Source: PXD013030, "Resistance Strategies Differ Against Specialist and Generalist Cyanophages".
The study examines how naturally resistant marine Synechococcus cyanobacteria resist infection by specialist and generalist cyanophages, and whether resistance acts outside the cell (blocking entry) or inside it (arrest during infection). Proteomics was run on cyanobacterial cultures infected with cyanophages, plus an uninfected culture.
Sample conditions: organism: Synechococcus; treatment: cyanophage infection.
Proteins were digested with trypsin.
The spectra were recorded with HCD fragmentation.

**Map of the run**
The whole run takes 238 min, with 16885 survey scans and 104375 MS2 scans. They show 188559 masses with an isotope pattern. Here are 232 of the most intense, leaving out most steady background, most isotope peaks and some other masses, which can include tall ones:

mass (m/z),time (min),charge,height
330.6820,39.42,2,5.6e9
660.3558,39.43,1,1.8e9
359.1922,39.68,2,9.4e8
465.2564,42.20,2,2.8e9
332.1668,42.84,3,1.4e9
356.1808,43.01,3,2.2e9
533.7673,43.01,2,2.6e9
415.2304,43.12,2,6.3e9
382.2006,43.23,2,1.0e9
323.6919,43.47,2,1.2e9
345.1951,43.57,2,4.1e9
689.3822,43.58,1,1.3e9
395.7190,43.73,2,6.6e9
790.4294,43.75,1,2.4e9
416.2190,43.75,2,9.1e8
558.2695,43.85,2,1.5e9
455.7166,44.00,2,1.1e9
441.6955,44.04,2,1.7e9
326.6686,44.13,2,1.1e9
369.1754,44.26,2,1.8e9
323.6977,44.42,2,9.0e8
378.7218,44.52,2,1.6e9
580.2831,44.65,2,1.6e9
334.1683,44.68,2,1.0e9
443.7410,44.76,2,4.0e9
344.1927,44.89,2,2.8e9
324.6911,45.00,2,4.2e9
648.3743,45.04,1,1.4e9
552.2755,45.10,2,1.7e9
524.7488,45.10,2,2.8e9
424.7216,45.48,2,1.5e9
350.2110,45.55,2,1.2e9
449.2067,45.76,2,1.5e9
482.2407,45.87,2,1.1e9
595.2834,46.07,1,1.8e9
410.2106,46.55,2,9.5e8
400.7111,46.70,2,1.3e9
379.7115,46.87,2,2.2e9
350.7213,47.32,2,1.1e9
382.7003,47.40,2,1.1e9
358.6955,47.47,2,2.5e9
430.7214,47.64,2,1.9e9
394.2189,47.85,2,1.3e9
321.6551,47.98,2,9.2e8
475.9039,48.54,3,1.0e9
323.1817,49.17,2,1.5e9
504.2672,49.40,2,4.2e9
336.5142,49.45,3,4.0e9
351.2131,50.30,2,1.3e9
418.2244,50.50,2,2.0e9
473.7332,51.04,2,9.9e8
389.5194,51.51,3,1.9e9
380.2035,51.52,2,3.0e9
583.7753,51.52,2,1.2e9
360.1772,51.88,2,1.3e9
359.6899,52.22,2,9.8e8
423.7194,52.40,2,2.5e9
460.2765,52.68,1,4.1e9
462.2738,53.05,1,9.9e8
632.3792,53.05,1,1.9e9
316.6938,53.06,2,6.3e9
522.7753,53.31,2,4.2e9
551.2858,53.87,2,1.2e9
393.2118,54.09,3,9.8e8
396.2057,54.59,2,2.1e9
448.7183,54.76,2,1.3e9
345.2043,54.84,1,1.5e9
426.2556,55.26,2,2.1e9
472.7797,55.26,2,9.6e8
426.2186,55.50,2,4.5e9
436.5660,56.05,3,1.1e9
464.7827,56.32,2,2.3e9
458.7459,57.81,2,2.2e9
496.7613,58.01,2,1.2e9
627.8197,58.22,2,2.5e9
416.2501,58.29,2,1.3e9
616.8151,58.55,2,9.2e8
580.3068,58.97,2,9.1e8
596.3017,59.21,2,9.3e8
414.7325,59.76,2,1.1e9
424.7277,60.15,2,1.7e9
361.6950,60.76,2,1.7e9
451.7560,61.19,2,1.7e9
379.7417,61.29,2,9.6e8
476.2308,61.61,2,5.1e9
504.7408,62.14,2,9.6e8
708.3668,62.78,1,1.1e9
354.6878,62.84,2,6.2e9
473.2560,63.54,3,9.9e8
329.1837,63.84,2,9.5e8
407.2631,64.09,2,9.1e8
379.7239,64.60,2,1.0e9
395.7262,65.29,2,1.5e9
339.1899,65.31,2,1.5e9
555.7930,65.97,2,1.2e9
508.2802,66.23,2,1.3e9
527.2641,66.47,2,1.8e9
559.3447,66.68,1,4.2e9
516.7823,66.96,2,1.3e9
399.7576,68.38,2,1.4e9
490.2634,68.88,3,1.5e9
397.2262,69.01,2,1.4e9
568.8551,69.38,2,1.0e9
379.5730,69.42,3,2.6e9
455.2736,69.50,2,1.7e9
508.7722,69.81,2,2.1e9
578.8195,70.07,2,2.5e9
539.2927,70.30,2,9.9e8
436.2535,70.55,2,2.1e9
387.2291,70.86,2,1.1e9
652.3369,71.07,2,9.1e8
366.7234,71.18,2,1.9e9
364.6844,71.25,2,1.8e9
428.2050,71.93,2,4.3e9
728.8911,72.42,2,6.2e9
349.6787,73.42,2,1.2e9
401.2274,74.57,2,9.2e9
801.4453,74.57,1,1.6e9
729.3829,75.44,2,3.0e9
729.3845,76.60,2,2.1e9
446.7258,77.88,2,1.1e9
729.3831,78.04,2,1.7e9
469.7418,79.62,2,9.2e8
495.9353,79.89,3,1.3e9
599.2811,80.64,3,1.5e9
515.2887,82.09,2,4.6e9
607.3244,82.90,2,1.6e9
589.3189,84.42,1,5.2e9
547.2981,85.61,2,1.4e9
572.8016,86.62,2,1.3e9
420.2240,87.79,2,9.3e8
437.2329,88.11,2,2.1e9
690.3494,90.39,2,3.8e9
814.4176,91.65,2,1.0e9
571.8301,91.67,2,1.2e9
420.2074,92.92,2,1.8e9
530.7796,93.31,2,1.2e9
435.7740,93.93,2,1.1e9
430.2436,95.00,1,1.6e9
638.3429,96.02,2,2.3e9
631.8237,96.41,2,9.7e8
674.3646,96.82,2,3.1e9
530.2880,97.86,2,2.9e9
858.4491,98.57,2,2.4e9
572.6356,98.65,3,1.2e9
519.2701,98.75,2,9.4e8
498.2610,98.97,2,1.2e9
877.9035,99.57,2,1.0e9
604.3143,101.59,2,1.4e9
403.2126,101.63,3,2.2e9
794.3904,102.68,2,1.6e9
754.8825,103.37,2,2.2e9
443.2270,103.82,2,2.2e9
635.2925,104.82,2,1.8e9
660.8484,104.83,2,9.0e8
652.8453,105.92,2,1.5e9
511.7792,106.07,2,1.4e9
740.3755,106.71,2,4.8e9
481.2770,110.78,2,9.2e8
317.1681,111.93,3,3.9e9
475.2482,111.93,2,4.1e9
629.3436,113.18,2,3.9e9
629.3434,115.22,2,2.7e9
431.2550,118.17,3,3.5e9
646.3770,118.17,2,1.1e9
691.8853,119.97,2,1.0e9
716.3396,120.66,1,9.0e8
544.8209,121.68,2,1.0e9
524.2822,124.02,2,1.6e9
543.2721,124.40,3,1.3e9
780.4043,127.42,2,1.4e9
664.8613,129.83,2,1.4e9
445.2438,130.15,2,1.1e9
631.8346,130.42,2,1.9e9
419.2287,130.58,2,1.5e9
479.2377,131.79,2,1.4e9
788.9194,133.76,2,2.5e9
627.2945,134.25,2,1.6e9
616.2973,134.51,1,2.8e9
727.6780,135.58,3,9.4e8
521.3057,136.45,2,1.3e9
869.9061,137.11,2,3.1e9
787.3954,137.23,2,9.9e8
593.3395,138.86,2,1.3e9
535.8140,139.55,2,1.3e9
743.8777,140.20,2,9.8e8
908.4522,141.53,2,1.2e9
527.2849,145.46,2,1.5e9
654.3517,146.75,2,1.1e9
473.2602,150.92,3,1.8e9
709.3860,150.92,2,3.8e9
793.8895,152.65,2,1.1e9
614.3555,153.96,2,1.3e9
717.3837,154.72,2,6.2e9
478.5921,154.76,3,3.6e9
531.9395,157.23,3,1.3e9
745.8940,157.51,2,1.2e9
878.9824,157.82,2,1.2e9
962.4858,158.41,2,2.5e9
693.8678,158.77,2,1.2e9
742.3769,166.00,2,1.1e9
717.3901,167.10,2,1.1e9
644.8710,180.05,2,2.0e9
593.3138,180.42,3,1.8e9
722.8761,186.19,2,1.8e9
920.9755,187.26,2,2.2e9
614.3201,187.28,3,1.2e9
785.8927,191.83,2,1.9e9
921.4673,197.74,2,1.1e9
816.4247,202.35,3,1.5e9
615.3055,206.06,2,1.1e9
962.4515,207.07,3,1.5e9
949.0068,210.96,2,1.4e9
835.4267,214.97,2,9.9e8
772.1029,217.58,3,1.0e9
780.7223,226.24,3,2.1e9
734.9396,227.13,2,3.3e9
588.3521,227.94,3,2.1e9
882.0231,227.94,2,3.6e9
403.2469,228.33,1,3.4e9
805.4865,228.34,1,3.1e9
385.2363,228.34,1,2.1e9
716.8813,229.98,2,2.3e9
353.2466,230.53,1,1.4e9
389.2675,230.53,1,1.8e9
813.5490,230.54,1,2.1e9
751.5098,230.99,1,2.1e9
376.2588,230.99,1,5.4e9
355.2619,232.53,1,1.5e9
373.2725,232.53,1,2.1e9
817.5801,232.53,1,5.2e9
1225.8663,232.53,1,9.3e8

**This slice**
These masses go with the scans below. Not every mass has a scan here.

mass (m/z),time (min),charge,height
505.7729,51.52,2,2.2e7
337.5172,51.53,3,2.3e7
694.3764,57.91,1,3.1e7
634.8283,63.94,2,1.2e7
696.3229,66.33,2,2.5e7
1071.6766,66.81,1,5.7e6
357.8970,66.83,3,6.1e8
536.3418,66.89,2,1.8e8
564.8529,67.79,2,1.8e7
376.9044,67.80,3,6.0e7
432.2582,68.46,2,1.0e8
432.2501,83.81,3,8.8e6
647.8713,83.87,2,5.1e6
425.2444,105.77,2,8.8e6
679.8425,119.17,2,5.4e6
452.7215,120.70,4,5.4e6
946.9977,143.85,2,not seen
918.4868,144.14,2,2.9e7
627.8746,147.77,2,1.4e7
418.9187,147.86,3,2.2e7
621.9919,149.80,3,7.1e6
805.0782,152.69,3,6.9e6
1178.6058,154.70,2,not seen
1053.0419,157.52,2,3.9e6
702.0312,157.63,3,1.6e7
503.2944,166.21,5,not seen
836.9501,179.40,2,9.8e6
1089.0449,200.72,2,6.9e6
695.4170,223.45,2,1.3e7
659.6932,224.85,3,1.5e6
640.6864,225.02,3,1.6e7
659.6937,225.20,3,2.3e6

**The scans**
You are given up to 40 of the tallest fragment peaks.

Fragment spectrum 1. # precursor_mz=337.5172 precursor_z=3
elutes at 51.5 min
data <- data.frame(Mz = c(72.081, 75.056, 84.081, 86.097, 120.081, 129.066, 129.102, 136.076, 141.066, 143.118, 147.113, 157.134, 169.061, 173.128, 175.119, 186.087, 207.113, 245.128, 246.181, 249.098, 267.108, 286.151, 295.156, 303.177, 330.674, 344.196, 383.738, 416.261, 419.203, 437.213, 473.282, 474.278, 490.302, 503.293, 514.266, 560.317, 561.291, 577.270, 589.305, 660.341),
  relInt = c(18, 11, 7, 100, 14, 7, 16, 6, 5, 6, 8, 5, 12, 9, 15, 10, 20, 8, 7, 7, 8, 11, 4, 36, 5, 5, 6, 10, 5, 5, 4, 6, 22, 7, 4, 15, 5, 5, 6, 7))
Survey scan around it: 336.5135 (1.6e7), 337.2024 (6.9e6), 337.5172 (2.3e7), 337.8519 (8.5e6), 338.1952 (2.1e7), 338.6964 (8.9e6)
Peptide: EHLGASIQR
ID confidence: very high
Matched peaks: y1 at 175.119, y2 at 303.177, y3 at 416.261, y4 at 503.293, b2 at 267.108, b4 at 437.213, y2-NH3 at 286.151, b2-H2O at 249.098, b4-H2O at 419.203, b6-H2O at 577.270, GA internal at 129.066, Imm-L/I at 86.097

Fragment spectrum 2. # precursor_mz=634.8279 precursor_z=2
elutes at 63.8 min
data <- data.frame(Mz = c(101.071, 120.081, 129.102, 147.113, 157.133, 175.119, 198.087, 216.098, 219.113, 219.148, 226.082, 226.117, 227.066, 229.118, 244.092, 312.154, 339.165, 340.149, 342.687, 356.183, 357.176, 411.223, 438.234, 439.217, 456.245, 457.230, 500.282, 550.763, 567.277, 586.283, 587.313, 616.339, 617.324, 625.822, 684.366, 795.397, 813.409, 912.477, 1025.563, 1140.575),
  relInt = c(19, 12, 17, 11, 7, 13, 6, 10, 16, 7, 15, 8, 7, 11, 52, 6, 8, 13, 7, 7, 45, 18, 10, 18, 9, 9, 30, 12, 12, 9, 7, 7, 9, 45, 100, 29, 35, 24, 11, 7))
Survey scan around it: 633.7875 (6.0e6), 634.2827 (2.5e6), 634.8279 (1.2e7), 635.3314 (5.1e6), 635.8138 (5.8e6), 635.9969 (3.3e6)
Peptide: QDLVEPSPQQK
ID confidence: very high
Matched peaks: y1 at 147.113, y4 at 500.282, y5 at 587.313, y6 at 684.366, y6(2+) at 342.687, y7 at 813.409, y8 at 912.477, y9 at 1025.563, b2 at 244.092, b3 at 357.176, b4 at 456.245, y1-H2O at 129.102, y7-H2O at 795.397, b2-H2O at 226.082, b2-NH3 at 227.066, b3-H2O at 339.165, b3-NH3 at 340.149, b4-H2O at 438.234, b4-NH3 at 439.217, b5-H2O at 567.277, a1 at 101.071, a2 at 216.098, p-H2O(2+) at 625.822, PQ internal at 226.117, DL internal at 229.118, DLVE internal at 457.230

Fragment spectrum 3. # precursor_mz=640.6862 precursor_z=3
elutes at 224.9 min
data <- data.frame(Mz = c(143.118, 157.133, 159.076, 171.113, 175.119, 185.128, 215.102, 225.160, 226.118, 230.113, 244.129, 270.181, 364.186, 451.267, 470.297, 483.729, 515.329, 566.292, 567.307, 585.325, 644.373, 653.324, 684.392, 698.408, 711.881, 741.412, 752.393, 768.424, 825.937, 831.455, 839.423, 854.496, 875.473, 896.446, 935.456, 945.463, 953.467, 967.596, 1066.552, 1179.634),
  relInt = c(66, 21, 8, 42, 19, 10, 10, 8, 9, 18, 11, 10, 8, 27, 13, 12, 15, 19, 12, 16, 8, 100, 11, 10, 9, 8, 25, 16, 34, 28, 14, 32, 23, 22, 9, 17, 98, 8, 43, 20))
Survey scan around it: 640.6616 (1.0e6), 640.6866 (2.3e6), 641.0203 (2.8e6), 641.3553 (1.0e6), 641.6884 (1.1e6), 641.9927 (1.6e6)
Peptide: GLVDLDKLLGGSVSDYIR
ID confidence: very high
Matched peaks: y1 at 175.119, y3 at 451.267, y4 at 566.292, y5 at 653.324, y6 at 752.393, y7 at 839.423, y8 at 896.446, y9 at 953.467, y10 at 1066.552, y11 at 1179.634, y13(2+) at 711.881, y14(2+) at 768.424, y15(2+) at 825.937, y16(2+) at 875.473, b2 at 171.113, b3 at 270.181, b7 at 741.412, b8 at 854.496, y9-H2O at 935.456, a2 at 143.118, VD internal at 215.102, DK internal at 244.129, LDKL internal at 470.297

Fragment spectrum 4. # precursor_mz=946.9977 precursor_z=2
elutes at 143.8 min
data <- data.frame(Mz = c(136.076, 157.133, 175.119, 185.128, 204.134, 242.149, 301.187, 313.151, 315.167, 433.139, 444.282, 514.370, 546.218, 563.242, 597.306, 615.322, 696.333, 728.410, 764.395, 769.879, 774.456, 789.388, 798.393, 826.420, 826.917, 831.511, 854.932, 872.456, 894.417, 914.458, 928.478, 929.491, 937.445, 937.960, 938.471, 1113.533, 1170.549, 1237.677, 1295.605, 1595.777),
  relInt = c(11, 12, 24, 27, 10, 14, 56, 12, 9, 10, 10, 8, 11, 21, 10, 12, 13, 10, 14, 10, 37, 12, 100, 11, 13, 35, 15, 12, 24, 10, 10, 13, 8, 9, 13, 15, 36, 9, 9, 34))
Peptide: none found

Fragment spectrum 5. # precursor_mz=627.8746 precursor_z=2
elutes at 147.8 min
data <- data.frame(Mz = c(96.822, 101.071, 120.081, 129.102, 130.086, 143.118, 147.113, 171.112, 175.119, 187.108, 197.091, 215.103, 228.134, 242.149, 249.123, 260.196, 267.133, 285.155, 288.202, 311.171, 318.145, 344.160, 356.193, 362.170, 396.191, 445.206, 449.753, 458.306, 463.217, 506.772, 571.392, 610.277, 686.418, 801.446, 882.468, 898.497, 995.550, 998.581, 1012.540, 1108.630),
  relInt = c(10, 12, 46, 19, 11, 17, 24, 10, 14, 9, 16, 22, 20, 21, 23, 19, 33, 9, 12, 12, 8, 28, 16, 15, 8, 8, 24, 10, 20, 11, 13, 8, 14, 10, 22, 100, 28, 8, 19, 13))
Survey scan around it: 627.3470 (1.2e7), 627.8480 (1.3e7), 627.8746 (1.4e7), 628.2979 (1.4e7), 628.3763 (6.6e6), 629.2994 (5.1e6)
Peptide: IRPDEISAILK
ID confidence: moderate
Matched peaks: y1 at 147.113, y2 at 260.196, b8 at 882.468, b9 at 995.550, b10 at 1108.630, y1-H2O at 129.102, y1-NH3 at 130.086

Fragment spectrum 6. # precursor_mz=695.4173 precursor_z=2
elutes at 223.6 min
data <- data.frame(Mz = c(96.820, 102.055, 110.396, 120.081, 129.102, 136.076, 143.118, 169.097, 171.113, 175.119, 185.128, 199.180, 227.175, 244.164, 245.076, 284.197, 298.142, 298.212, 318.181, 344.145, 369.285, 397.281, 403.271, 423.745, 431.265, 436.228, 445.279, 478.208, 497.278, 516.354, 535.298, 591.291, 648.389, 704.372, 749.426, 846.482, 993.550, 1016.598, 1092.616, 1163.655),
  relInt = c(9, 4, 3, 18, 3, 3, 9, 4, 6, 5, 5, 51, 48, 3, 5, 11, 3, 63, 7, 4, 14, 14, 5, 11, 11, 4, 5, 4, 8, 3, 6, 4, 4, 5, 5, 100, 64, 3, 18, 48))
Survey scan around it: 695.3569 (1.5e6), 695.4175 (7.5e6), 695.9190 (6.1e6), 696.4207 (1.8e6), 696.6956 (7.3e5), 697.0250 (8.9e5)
Peptide: IIAVFPTLVFGGR
ID confidence: very high
Matched peaks: y1 at 175.119, y4 at 436.228, y5 at 535.298, y7 at 749.426, y8 at 846.482, y8(2+) at 423.745, y9 at 993.550, y9(2+) at 497.278, y10 at 1092.616, y11 at 1163.655, b2 at 227.175, b3 at 298.212, b4 at 397.281, a2 at 199.180, a4 at 369.285, AV-CO internal at 143.118, AV internal at 171.113, IA internal at 185.128, IAV internal at 284.197, AVF internal at 318.181, IAVF internal at 431.265, Imm-F at 120.081

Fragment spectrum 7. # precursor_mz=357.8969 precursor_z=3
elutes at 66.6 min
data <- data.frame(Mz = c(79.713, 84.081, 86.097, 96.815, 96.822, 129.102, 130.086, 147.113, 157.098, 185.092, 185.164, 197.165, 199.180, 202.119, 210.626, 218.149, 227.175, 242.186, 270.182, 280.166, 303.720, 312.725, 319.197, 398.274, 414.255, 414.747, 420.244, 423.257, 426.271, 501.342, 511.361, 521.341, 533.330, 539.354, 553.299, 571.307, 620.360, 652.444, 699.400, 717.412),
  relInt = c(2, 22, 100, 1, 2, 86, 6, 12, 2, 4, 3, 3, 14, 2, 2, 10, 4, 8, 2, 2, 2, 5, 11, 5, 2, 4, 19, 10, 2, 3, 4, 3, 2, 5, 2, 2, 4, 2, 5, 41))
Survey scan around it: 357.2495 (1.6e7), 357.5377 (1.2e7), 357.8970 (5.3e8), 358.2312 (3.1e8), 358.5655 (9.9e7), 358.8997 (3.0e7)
Peptide: LLKPSITTAK
ID confidence: very high
Matched peaks: y1 at 147.113, y2 at 218.149, y3 at 319.197, y4 at 420.244, y4(2+) at 210.626, y5 at 533.330, y6 at 620.360, y7 at 717.412, y8(2+) at 423.257, b2 at 227.175, b5 at 539.354, b5(2+) at 270.182, b6 at 652.444, y1-H2O at 129.102, y1-NH3 at 130.086, y7-H2O at 699.400, y8-H2O(2+) at 414.255, y8-NH3(2+) at 414.747, b5-H2O at 521.341, a2 at 199.180, a5 at 511.361, PS-CO internal at 157.098, PS internal at 185.092, LK internal at 242.186, LKPS internal at 426.271, PSITTA internal at 571.307, Imm-K-NH3 at 84.081, Imm-L/I at 86.097

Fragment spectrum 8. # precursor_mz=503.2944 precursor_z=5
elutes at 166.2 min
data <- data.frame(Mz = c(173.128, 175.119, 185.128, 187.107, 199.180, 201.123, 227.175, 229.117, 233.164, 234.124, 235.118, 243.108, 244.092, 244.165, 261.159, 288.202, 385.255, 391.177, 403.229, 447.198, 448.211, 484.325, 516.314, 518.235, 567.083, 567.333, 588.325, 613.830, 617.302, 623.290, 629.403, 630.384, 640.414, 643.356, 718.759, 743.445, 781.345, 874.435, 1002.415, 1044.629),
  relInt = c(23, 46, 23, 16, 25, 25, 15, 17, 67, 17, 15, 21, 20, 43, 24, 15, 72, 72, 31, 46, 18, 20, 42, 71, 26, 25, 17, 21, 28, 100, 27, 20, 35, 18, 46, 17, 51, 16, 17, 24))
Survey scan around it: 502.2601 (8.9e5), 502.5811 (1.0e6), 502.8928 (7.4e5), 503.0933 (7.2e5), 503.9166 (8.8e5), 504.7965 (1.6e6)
Peptide: IDQPDRPLLAPHLPHGLGVVPLR selected as M+2
ID confidence: high
Matched peaks: y1 at 175.119, y2 at 288.202, y3 at 385.255, y4 at 484.325, y6 at 640.414, y10 at 1044.629, y20(3+) at 718.759, b2 at 229.117, b18(3+) at 643.356, a2 at 201.123

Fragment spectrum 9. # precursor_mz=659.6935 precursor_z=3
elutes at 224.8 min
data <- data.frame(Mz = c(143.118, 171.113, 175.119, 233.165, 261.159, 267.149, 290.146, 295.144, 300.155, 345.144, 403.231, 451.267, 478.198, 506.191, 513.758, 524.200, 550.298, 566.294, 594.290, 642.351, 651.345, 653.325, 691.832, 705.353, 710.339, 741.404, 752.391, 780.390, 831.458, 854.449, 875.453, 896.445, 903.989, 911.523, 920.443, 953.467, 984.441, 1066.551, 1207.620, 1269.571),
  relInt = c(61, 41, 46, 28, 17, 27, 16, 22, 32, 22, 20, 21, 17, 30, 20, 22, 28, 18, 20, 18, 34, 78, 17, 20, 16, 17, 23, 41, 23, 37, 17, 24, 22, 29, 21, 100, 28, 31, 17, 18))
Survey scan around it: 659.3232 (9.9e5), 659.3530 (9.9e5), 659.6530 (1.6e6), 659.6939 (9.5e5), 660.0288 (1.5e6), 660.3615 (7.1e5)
Peptide: GLVDLDK(cam)LLGGSVSDYIR
ID confidence: low
Other possibilities: GLVDLD(cam)KLLGGSVSDYIR, very low; GLVD(cam)LDKLLGGSVSDYIR, very low
Matched peaks for the leading candidate: y1 at 175.119, y3 at 451.267, y4 at 566.294, y5 at 653.325, y6 at 752.391, y8 at 896.445, y9 at 953.467, y10 at 1066.551, y15(2+) at 854.449, y16(2+) at 903.989, b2 at 171.113, b8 at 911.523, a2 at 143.118

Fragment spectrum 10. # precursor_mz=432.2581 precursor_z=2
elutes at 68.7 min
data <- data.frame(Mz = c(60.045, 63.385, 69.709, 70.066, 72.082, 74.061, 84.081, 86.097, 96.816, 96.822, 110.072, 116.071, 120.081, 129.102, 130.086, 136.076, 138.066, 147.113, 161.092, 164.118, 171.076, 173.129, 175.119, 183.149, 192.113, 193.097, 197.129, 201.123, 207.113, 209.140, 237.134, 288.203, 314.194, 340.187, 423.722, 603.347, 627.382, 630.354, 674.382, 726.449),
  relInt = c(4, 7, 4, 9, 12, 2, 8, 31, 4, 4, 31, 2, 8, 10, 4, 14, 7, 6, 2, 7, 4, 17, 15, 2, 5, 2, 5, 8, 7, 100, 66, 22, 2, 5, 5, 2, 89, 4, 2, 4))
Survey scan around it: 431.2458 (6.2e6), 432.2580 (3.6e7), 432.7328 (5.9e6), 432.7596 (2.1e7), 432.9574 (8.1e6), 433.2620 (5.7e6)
Peptide: HVPLEIR
ID confidence: high
Matched peaks: y1 at 175.119, y2 at 288.203, y5 at 627.382, y5(2+) at 314.194, y6 at 726.449, b2 at 237.134, a2 at 209.140, VP internal at 197.129, PLE internal at 340.187, Imm-P at 70.066, Imm-V at 72.082, Imm-L/I at 86.097, Imm-H at 110.072

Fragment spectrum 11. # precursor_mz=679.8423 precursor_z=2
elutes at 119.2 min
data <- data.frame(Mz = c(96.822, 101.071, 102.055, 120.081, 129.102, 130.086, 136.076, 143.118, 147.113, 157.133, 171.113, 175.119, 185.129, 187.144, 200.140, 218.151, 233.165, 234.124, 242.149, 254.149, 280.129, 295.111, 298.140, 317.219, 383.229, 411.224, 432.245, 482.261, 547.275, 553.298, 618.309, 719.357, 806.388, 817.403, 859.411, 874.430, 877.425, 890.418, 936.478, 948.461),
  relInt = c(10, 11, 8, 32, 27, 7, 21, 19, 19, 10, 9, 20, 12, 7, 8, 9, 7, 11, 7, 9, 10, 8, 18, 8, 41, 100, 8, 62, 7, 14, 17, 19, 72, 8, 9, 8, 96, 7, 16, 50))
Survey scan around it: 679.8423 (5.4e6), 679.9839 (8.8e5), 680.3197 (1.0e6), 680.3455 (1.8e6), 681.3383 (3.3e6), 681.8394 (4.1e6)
Peptide: (pyro)-QSVLAASTADDVAK
ID confidence: very high
Matched peaks: y1 at 147.113, y2 at 218.151, y3 at 317.219, y4 at 432.245, y5 at 547.275, y6 at 618.309, y7 at 719.357, y8 at 806.388, y9 at 877.425, y10 at 948.461, b3 at 298.140, b4 at 411.224, b5 at 482.261, b6 at 553.298, y1-H2O at 129.102, y1-NH3 at 130.086, y2-H2O at 200.140, y9-H2O at 859.411, b3-H2O at 280.129, a4 at 383.229, VA-CO internal at 143.118, LA-CO internal at 157.133, VA internal at 171.113, LA internal at 185.129, Imm-Q at 101.071

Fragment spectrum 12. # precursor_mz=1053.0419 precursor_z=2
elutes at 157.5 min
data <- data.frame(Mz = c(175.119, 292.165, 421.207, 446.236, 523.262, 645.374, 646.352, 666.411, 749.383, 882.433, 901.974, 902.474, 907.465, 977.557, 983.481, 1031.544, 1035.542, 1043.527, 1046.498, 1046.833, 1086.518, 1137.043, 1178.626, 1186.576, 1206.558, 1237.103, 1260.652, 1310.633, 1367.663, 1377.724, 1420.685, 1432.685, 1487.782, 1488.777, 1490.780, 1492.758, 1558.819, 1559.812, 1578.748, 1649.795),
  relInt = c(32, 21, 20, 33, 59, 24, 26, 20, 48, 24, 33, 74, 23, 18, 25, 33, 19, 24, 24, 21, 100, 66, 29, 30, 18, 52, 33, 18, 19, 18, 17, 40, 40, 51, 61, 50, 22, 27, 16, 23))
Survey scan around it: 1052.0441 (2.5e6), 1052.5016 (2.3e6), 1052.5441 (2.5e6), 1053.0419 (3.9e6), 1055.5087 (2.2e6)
Peptide: GEGGVLVDAQGGSPVDHLLQR selected as M+1
ID confidence: high
Matched peaks: y1 at 175.119, y5 at 666.411, y8 at 977.557, y11 at 1178.626, y13 at 1377.724, y14 at 1492.758, y17(2+) at 902.474, b11 at 983.481, b14-H2O at 1206.558, b16-H2O at 1420.685, p-H2O(2+) at 1043.527

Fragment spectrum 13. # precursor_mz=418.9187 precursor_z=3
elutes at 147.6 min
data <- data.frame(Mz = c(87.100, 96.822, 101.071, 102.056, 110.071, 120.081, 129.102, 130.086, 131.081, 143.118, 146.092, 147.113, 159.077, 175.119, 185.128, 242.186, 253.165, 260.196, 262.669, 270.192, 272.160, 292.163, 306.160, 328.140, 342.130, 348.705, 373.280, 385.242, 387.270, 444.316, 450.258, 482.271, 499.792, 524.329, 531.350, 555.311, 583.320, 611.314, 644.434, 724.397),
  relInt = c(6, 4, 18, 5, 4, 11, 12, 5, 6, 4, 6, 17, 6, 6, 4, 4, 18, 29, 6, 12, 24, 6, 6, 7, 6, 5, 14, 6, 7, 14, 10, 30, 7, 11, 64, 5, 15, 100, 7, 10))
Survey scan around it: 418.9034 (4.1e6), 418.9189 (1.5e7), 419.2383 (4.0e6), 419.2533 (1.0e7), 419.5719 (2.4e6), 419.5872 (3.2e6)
Peptide: IRPDEISAILK
ID confidence: very high
Matched peaks: y1 at 147.113, y2 at 260.196, y3 at 373.280, y4 at 444.316, y5 at 531.350, y6 at 644.434, b2 at 270.192, b4 at 482.271, b5 at 611.314, b5(2+) at 306.160, b6 at 724.397, y1-H2O at 129.102, y1-NH3 at 130.086, y2-H2O at 242.186, b2-NH3 at 253.165, b3-H2O(2+) at 175.119, a5 at 583.320, SA-CO internal at 131.081, SA internal at 159.077, AI internal at 185.128, ISA internal at 272.160, PDE internal at 342.130, ISAI internal at 385.242, Imm-E at 102.056

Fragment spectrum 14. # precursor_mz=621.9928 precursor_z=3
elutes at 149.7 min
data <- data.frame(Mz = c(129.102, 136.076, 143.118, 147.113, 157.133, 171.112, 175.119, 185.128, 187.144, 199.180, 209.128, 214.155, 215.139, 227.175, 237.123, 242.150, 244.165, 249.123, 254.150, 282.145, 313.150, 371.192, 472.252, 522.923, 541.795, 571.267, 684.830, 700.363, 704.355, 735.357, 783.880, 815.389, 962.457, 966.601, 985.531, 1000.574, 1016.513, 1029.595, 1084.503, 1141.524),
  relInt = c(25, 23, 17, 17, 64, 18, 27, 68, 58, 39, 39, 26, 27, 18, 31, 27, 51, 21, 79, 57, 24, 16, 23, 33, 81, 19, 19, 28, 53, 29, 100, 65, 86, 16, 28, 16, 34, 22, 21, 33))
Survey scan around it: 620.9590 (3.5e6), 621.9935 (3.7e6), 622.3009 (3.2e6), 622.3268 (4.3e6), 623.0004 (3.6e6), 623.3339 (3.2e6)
Peptide: ALIPTNIGPHDFQS(fo)TPK
ID confidence: low
Other possibilities: ALIPTNIGPHDFQST(fo)PK, very low
Matched peaks for the leading candidate: y1 at 147.113, y2 at 244.165, y9 at 1084.503, y10 at 1141.524, y10(2+) at 571.267, y12(2+) at 684.830, y14(2+) at 783.880, y14(3+) at 522.923, b2 at 185.128, y1-H2O at 129.102, a2 at 157.133, PTN internal at 313.150

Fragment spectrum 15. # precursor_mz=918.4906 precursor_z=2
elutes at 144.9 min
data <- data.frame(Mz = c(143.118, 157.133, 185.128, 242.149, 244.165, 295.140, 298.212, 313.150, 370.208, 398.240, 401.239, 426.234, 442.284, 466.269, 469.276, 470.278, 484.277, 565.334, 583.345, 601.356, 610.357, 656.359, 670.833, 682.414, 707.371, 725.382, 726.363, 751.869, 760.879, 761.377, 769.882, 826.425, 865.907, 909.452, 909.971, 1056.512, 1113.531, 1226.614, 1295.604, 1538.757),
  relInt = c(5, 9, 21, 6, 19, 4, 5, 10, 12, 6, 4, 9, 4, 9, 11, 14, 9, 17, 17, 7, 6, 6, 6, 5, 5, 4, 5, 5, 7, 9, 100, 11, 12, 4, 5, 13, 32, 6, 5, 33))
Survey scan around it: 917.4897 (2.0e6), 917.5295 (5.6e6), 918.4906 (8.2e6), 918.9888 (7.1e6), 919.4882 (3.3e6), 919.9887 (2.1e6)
Peptide: ALIPTNIGPHDFQSTPK
ID confidence: high
Matched peaks: y2 at 244.165, y6 at 707.371, y9 at 1056.512, y10 at 1113.531, y11 at 1226.614, y12(2+) at 670.833, y14 at 1538.757, y14(2+) at 769.882, y15(2+) at 826.425, b2 at 185.128, b3 at 298.212, b6 at 610.357, y14-H2O(2+) at 760.879, y14-NH3(2+) at 761.377, a2 at 157.133, p-NH3(2+) at 909.971, PTN-H2O internal at 295.140, PTN internal at 313.150, IPTN internal at 426.234

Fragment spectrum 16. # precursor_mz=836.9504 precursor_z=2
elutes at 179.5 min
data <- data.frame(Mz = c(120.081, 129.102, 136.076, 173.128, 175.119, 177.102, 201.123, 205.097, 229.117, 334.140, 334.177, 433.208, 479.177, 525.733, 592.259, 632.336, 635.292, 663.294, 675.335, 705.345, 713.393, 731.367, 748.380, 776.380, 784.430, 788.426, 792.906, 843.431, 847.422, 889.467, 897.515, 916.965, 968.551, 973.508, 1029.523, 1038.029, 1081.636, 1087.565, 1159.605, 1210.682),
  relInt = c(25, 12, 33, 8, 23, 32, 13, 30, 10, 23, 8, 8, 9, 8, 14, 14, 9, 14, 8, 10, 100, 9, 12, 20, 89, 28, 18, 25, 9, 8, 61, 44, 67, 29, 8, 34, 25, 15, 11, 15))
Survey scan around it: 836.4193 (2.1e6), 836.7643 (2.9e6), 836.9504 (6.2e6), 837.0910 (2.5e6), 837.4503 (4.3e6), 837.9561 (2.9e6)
Peptide: LGYEELALAPEQALR
ID confidence: very high
Matched peaks: y1 at 175.119, y6 at 713.393, y7 at 784.430, y8 at 897.515, y9 at 968.551, y10 at 1081.636, y11 at 1210.682, b3 at 334.177, b5 at 592.259, b6 at 705.345, b7 at 776.380, b8 at 889.467, GYEE internal at 479.177, Imm-Y at 136.076
Apparently also in the isolation window: GFEVELFTGRPDGTNVGVASEVAR (3+, m/z 836.42): b2 at 205.097, b3 at 334.140, b4 at 433.208, y6 at 632.336, b6 at 675.335, y8 at 788.426, y12 at 1159.605

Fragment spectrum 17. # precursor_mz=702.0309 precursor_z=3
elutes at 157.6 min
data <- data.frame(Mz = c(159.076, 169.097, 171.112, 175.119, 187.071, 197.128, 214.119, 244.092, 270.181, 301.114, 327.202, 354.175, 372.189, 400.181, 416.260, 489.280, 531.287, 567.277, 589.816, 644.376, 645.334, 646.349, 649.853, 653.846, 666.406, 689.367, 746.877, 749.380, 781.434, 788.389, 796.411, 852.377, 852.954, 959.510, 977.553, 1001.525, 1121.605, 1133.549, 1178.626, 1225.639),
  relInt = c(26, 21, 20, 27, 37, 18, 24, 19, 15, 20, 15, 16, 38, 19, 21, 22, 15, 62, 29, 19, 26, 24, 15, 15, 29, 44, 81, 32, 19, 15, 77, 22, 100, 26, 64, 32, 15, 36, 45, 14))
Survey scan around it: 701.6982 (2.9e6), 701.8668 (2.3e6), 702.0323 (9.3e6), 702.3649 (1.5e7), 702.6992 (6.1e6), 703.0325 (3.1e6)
Peptide: GEGGVLVDAQGGSPVDHLLQR
ID confidence: very high
Matched peaks: y1 at 175.119, y3 at 416.260, y5 at 666.406, y6 at 781.434, y8 at 977.553, y8(2+) at 489.280, y10 at 1121.605, y11 at 1178.626, y11(2+) at 589.816, y12(2+) at 653.846, y13(2+) at 689.367, y14(2+) at 746.877, y15(2+) at 796.411, y16(2+) at 852.954, y19(2+) at 959.510, b2 at 187.071, b3 at 244.092, b4 at 301.114, b5 at 400.181, y12-NH3(2+) at 645.334, a2 at 159.076, a5 at 372.189, PV internal at 197.128, GGV internal at 214.119, GVL internal at 270.181, GGVL internal at 327.202

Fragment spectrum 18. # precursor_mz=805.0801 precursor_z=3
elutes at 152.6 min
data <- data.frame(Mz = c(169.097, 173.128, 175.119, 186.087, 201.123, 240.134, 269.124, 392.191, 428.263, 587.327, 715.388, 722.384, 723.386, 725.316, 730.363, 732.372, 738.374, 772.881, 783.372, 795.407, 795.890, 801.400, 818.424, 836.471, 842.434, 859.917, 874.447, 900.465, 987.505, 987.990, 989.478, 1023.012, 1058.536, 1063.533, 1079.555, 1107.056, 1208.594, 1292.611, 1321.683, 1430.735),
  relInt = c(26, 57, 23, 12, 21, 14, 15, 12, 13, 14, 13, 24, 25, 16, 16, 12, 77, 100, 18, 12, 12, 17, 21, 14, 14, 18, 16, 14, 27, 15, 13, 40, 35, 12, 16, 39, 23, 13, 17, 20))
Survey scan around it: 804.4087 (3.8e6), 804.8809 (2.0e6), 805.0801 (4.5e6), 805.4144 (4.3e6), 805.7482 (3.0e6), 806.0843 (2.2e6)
Peptide: SIPAATFTH(cam)PEISSVGLTEAEAK
ID confidence: very low
Matched peaks: y8 at 818.424, y14 at 1430.735, y19(2+) at 1023.012, y20(2+) at 1058.536, y21(2+) at 1107.056, y21(3+) at 738.374, b2 at 201.123, y8-NH3 at 801.400, y9-NH3 at 900.465, b17-H2O(2+) at 874.447, a2 at 173.128, PAA internal at 240.134

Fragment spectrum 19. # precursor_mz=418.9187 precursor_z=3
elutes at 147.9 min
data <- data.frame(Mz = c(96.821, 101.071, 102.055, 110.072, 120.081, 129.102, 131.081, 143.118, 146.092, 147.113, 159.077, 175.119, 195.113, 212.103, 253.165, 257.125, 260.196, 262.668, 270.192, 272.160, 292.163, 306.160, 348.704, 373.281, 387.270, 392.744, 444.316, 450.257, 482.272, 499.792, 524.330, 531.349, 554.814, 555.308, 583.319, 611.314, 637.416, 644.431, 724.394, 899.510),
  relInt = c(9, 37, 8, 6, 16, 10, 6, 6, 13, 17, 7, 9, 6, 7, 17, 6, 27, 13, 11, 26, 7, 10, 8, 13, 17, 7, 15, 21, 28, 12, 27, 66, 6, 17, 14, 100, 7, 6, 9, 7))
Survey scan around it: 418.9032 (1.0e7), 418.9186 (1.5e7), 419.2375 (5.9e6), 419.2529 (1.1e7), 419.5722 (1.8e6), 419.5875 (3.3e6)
The same precursor as scan 13 and at about the same time. Shared peaks include that scan's b5(2+), b6, y1, y2, y3, y4, y5 and y6.
Peptide: IRPDEISAILK
ID confidence: very high
Matched peaks: y1 at 147.113, y2 at 260.196, y3 at 373.281, y4 at 444.316, y5 at 531.349, y6 at 644.431, b2 at 270.192, b4 at 482.272, b5 at 611.314, b5(2+) at 306.160, b6 at 724.394, y1-H2O at 129.102, b2-NH3 at 253.165, b3-H2O(2+) at 175.119, a5 at 583.319, SA-CO internal at 131.081, SA internal at 159.077, ISA internal at 272.160, Imm-E at 102.055

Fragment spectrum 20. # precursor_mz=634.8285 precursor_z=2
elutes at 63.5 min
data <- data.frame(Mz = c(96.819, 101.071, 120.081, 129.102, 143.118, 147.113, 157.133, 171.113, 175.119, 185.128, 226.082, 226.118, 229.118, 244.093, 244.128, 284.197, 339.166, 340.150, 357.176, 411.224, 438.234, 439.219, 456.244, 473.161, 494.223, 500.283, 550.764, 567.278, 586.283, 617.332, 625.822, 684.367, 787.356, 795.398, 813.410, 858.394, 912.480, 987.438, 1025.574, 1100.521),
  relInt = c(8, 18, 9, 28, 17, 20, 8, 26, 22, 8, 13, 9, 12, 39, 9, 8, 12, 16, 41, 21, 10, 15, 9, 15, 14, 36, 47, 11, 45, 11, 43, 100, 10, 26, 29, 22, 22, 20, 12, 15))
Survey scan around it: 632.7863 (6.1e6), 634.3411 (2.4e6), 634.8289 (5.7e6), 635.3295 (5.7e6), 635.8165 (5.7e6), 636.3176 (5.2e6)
The same precursor as scan 2 and at about the same time. Shared peaks include scan 2's b2, b3, b4, y1, y4, y6, y7 and y8.
Peptide: QDLVEPSPQQK
ID confidence: very high
Matched peaks: y1 at 147.113, y4 at 500.283, y6 at 684.367, y7 at 813.410, y8 at 912.480, b2 at 244.093, b3 at 357.176, b4 at 456.244, y1-H2O at 129.102, y7-H2O at 795.398, b2-H2O at 226.082, b3-H2O at 339.166, b3-NH3 at 340.150, b4-H2O at 438.234, b4-NH3 at 439.219, b5-H2O at 567.278, a1 at 101.071, p-H2O(2+) at 625.822, PQ internal at 226.118, DL internal at 229.118

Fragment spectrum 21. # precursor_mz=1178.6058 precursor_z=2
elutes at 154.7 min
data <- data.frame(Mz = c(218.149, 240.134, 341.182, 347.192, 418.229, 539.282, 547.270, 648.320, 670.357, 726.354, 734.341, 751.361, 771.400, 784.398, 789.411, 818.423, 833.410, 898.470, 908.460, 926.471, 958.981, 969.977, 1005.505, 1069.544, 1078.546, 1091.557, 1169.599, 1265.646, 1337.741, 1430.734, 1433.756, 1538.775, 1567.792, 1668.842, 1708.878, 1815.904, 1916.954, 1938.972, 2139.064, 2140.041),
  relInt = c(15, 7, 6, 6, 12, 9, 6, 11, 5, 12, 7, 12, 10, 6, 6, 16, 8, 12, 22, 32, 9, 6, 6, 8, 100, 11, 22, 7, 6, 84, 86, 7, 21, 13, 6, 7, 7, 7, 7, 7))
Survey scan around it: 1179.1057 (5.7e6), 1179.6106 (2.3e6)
Peptide: SIPAATFTHPEISSVGLTEAEAK
ID confidence: very high
Matched peaks: y2 at 218.149, y3 at 347.192, y4 at 418.229, y5 at 547.270, y6 at 648.320, y8 at 818.423, y11 at 1091.557, y14 at 1430.734, y15 at 1567.792, y15(2+) at 784.398, y16 at 1668.842, y17 at 1815.904, y17(2+) at 908.460, y18 at 1916.954, y18(2+) at 958.981, y21(2+) at 1078.546, b8 at 789.411, b9 at 926.471, b12 at 1265.646, b15 at 1538.775, b17 at 1708.878, b19 at 1938.972, b20(2+) at 1005.505, b21 at 2139.064, y21-H2O(2+) at 1069.544, b7-H2O at 670.357, b8-H2O at 771.400, a9 at 898.470, p-H2O(2+) at 1169.599, PAA internal at 240.134, PAAT internal at 341.182

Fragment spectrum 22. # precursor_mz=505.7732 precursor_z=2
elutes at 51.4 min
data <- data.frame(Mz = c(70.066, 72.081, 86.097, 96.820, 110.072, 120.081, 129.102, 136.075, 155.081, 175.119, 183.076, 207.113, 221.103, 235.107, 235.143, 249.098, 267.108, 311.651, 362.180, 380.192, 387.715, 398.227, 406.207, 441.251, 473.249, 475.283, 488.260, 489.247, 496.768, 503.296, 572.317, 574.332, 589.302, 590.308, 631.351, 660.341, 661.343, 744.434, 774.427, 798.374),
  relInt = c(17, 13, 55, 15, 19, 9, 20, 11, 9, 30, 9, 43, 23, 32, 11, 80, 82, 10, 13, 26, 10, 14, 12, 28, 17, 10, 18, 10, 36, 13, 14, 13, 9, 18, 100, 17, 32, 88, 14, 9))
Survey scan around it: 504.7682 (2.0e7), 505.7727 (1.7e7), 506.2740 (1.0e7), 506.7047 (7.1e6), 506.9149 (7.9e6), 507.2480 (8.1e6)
The same neutral mass as scan 1, at another charge and at about the same time. The peaks in common include that scan's b2, y1 and y4.
Peptide: EHLGASIQR
ID confidence: very high
Matched peaks: y1 at 175.119, y4 at 503.296, y5 at 574.332, y6 at 631.351, y7 at 744.434, y8(2+) at 441.251, b2 at 267.108, b3 at 380.192, b2-H2O at 249.098, b3-H2O at 362.180, p-H2O(2+) at 496.768, Imm-L/I at 86.097, Imm-H at 110.072

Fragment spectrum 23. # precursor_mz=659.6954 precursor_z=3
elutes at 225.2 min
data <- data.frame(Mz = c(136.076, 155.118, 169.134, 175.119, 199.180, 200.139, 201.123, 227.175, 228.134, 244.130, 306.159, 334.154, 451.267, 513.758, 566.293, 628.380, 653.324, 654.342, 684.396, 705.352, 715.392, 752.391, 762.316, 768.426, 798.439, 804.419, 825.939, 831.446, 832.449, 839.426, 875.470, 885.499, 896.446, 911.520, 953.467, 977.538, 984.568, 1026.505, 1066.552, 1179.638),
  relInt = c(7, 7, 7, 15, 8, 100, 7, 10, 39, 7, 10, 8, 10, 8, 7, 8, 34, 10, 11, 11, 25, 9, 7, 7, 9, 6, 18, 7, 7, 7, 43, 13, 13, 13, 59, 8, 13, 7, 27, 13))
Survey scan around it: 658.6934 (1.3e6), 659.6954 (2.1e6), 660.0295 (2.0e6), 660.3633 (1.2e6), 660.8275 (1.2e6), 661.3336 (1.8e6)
Relative to scan 3, this peptide measures about 57.03 Da heavier. The peaks in common include that scan's y7, y8, y9, y10, y11, y14(2+), y15(2+) and y16(2+). Moved by the same mass: that scan's b2 to 228.134, b7 to 798.439, b8 to 911.520.
Peptide: (cam)-GLVDLDKLLGGSVSDYIR
ID confidence: moderate
Matched peaks: y1 at 175.119, y3 at 451.267, y4 at 566.293, y5 at 653.324, y6 at 752.391, y7 at 839.426, y8 at 896.446, y9 at 953.467, y10 at 1066.552, y11 at 1179.638, y14(2+) at 768.426, y15(2+) at 825.939, y16(2+) at 875.470, b2 at 228.134, b7 at 798.439, b8 at 911.520, a2 at 200.139, LL-CO internal at 199.180, LL internal at 227.175, DK internal at 244.130, Imm-Y at 136.076

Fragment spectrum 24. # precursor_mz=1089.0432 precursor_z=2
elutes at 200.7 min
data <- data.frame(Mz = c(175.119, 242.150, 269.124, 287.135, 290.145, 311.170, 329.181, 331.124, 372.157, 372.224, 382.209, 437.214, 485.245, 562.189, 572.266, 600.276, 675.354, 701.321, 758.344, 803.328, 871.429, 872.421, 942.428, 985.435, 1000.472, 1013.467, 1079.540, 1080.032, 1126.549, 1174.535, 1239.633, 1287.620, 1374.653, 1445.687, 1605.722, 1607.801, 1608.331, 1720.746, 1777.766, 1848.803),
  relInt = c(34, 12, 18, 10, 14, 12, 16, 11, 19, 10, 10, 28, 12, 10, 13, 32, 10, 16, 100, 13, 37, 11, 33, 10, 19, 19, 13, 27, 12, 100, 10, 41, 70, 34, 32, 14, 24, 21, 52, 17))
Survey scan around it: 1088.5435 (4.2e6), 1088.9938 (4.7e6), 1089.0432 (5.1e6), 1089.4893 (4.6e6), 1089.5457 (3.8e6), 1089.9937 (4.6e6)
Peptide: unassigned
Part of the spectrum fits: AGISAGDC(cam)ASLSSEIGTYFDR (2+, m/z 1088.99): y1 at 175.119, b3 at 242.150, y2 at 290.145, b4 at 329.181, y3 at 437.214, b7 at 572.266, y4 at 600.276, y5 at 701.321, y6 at 758.344, y7 at 871.429, y8 at 1000.472, y10 at 1174.535, y11 at 1287.620, y12 at 1374.653, y13 at 1445.687, y14 at 1605.722, y15 at 1720.746, y16 at 1777.766, y17 at 1848.803

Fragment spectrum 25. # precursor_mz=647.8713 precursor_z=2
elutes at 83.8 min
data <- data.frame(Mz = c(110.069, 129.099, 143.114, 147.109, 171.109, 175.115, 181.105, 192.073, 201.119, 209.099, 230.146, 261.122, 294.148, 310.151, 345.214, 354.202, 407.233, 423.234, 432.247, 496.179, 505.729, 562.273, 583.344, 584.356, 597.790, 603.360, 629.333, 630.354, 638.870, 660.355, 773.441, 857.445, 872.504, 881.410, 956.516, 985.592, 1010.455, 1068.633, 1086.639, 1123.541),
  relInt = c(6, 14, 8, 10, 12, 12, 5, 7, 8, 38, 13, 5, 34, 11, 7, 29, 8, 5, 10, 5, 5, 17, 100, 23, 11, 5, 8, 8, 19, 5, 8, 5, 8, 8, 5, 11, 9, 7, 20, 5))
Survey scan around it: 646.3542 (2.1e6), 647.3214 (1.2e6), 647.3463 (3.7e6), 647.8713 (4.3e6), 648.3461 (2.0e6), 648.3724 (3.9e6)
Peptide: AHTLVIVESPTK
ID confidence: very high
Matched peaks: y3 at 345.214, y4 at 432.247, y6 at 660.355, y7 at 773.441, y8 at 872.504, y9 at 985.592, y10 at 1086.639, b3 at 310.151, b4 at 423.234, y10-H2O at 1068.633, p-H2O(2+) at 638.870

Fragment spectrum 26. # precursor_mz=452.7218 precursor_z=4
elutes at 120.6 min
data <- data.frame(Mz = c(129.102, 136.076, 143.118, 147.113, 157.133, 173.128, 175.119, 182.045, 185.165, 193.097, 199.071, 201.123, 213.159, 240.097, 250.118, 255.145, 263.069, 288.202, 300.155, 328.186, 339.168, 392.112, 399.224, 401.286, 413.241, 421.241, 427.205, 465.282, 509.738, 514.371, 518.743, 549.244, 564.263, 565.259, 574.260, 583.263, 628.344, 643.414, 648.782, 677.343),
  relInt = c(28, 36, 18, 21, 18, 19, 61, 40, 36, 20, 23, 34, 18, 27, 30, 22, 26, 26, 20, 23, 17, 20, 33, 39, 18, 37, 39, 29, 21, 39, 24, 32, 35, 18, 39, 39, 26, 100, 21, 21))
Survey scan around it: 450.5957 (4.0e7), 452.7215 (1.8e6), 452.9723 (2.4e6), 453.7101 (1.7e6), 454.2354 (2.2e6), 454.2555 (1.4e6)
Peptide: LVDALMEEETLHHDR
ID confidence: very high
Matched peaks: y1 at 175.119, y3 at 427.205, y4 at 564.263, y5 at 677.343, y8(2+) at 518.743, y9(2+) at 583.263, y10(2+) at 648.782, b2 at 213.159, b3 at 328.186, b4 at 399.224, y8-H2O(2+) at 509.738, y9-H2O(2+) at 574.260, a2 at 185.165, DAL internal at 300.155

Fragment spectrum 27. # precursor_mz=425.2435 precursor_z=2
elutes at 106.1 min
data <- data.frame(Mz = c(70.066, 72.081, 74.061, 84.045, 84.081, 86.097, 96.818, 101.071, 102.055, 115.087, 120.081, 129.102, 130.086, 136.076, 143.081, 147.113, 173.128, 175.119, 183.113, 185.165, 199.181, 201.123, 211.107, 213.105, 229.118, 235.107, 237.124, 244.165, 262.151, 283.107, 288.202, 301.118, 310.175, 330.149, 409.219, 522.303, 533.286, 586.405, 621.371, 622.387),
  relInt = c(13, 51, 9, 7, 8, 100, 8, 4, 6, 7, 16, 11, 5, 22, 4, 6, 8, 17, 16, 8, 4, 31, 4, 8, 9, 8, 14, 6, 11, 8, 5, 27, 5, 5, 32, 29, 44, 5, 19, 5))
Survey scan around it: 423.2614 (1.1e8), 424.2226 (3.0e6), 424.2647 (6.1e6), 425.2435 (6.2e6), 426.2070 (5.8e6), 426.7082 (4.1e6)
Peptide: EVVLFSR
ID confidence: high
Matched peaks: y1 at 175.119, y2 at 262.151, y3 at 409.219, y4 at 522.303, y5 at 621.371, b2 at 229.118, b2-H2O at 211.107, b3-H2O at 310.175, a1 at 102.055, a2 at 201.123, FS internal at 235.107, Imm-V at 72.081, Imm-E-H2O at 84.045, Imm-L/I at 86.097, Imm-F at 120.081

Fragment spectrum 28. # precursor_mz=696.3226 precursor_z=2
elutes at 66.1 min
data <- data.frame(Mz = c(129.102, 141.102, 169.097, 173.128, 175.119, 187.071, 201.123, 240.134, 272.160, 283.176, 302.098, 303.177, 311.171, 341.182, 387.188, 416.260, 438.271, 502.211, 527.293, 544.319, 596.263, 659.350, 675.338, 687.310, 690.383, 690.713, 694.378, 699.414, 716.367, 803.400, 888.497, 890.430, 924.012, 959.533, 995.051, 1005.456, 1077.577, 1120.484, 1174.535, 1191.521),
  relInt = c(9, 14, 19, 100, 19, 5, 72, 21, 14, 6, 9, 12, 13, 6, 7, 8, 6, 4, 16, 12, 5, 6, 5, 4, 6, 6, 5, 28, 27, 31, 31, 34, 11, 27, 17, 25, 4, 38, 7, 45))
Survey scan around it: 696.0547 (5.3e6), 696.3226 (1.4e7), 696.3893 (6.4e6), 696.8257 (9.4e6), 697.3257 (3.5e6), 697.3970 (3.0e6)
Peptide: SLADDSSGDQLQR
ID confidence: very high
Matched peaks: y1 at 175.119, y2 at 303.177, y3 at 416.260, y4 at 544.319, y5 at 659.350, y6 at 716.367, y7 at 803.400, y8 at 890.430, y9 at 1005.456, y10 at 1120.484, y11 at 1191.521, y11(2+) at 596.263, b2 at 201.123, b3 at 272.160, b4 at 387.188, b5 at 502.211, y4-NH3 at 527.293, a2 at 173.128, p-H2O(2+) at 687.310, AD internal at 187.071, ADD internal at 302.098

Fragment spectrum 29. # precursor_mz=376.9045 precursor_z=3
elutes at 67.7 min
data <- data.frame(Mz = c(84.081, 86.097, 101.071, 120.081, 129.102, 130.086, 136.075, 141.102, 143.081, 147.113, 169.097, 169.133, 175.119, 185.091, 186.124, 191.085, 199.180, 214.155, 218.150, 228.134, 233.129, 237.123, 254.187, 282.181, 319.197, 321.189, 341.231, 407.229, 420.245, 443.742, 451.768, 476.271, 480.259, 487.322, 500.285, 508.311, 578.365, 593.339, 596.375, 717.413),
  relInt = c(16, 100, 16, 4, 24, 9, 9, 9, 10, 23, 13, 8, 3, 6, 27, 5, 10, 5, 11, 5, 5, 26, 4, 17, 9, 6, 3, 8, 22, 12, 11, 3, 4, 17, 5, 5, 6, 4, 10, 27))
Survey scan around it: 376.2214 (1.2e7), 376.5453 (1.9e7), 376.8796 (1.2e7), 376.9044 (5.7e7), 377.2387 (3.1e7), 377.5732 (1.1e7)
Compared with scan 7, this peptide measures about 57.02 Da heavier. Recurring here: scan 7's y1, y2, y3, y4 and y7. Shifted by that mass, divided by the ion's charge: scan 7's b5 to 596.375, y8(2+) to 451.768.
Peptide: LLK(cam)PSITTAK
ID confidence: high
Matched peaks: y1 at 147.113, y2 at 218.150, y3 at 319.197, y4 at 420.245, y7 at 717.413, y8(2+) at 451.768, y9(2+) at 508.311, b5 at 596.375, y1-H2O at 129.102, y1-NH3 at 130.086, b5-H2O at 578.365, a2 at 199.180, PS internal at 185.091, Imm-K-NH3 at 84.081, Imm-L/I at 86.097

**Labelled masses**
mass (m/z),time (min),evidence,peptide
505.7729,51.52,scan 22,EHLGASIQR
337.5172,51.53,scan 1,EHLGASIQR
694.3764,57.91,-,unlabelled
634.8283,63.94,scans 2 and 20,QDLVEPSPQQK
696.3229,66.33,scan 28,SLADDSSGDQLQR
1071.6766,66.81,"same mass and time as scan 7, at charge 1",LLKPSITTAK
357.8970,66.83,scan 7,LLKPSITTAK
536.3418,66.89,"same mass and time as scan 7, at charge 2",LLKPSITTAK
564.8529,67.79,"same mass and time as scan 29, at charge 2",LLK(cam)PSITTAK
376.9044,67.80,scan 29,LLK(cam)PSITTAK
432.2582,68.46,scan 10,HVPLEIR
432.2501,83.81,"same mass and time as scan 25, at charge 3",AHTLVIVESPTK
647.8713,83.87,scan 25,AHTLVIVESPTK
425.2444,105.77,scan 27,EVVLFSR
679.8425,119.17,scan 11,(pyro)-QSVLAASTADDVAK
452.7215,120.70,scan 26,LVDALMEEETLHHDR
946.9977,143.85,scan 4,unlabelled
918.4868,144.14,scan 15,ALIPTNIGPHDFQSTPK
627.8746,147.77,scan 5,IRPDEISAILK (uncertain)
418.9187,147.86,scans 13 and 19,IRPDEISAILK
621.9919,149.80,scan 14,ALIPTNIGPHDFQS(fo)TPK (site uncertain)
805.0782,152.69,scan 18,SIPAATFTH(cam)PEISSVGLTEAEAK (only a guess)
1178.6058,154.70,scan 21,SIPAATFTHPEISSVGLTEAEAK
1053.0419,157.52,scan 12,GEGGVLVDAQGGSPVDHLLQR selected as M+1
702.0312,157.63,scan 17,GEGGVLVDAQGGSPVDHLLQR
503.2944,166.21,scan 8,IDQPDRPLLAPHLPHGLGVVPLR selected as M+2
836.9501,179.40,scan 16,LGYEELALAPEQALR
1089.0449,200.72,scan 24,unlabelled
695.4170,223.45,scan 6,IIAVFPTLVFGGR
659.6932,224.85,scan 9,GLVDLDK(cam)LLGGSVSDYIR (only a guess)
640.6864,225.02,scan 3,GLVDLDKLLGGSVSDYIR
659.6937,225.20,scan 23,(cam)-GLVDLDKLLGGSVSDYIR (uncertain)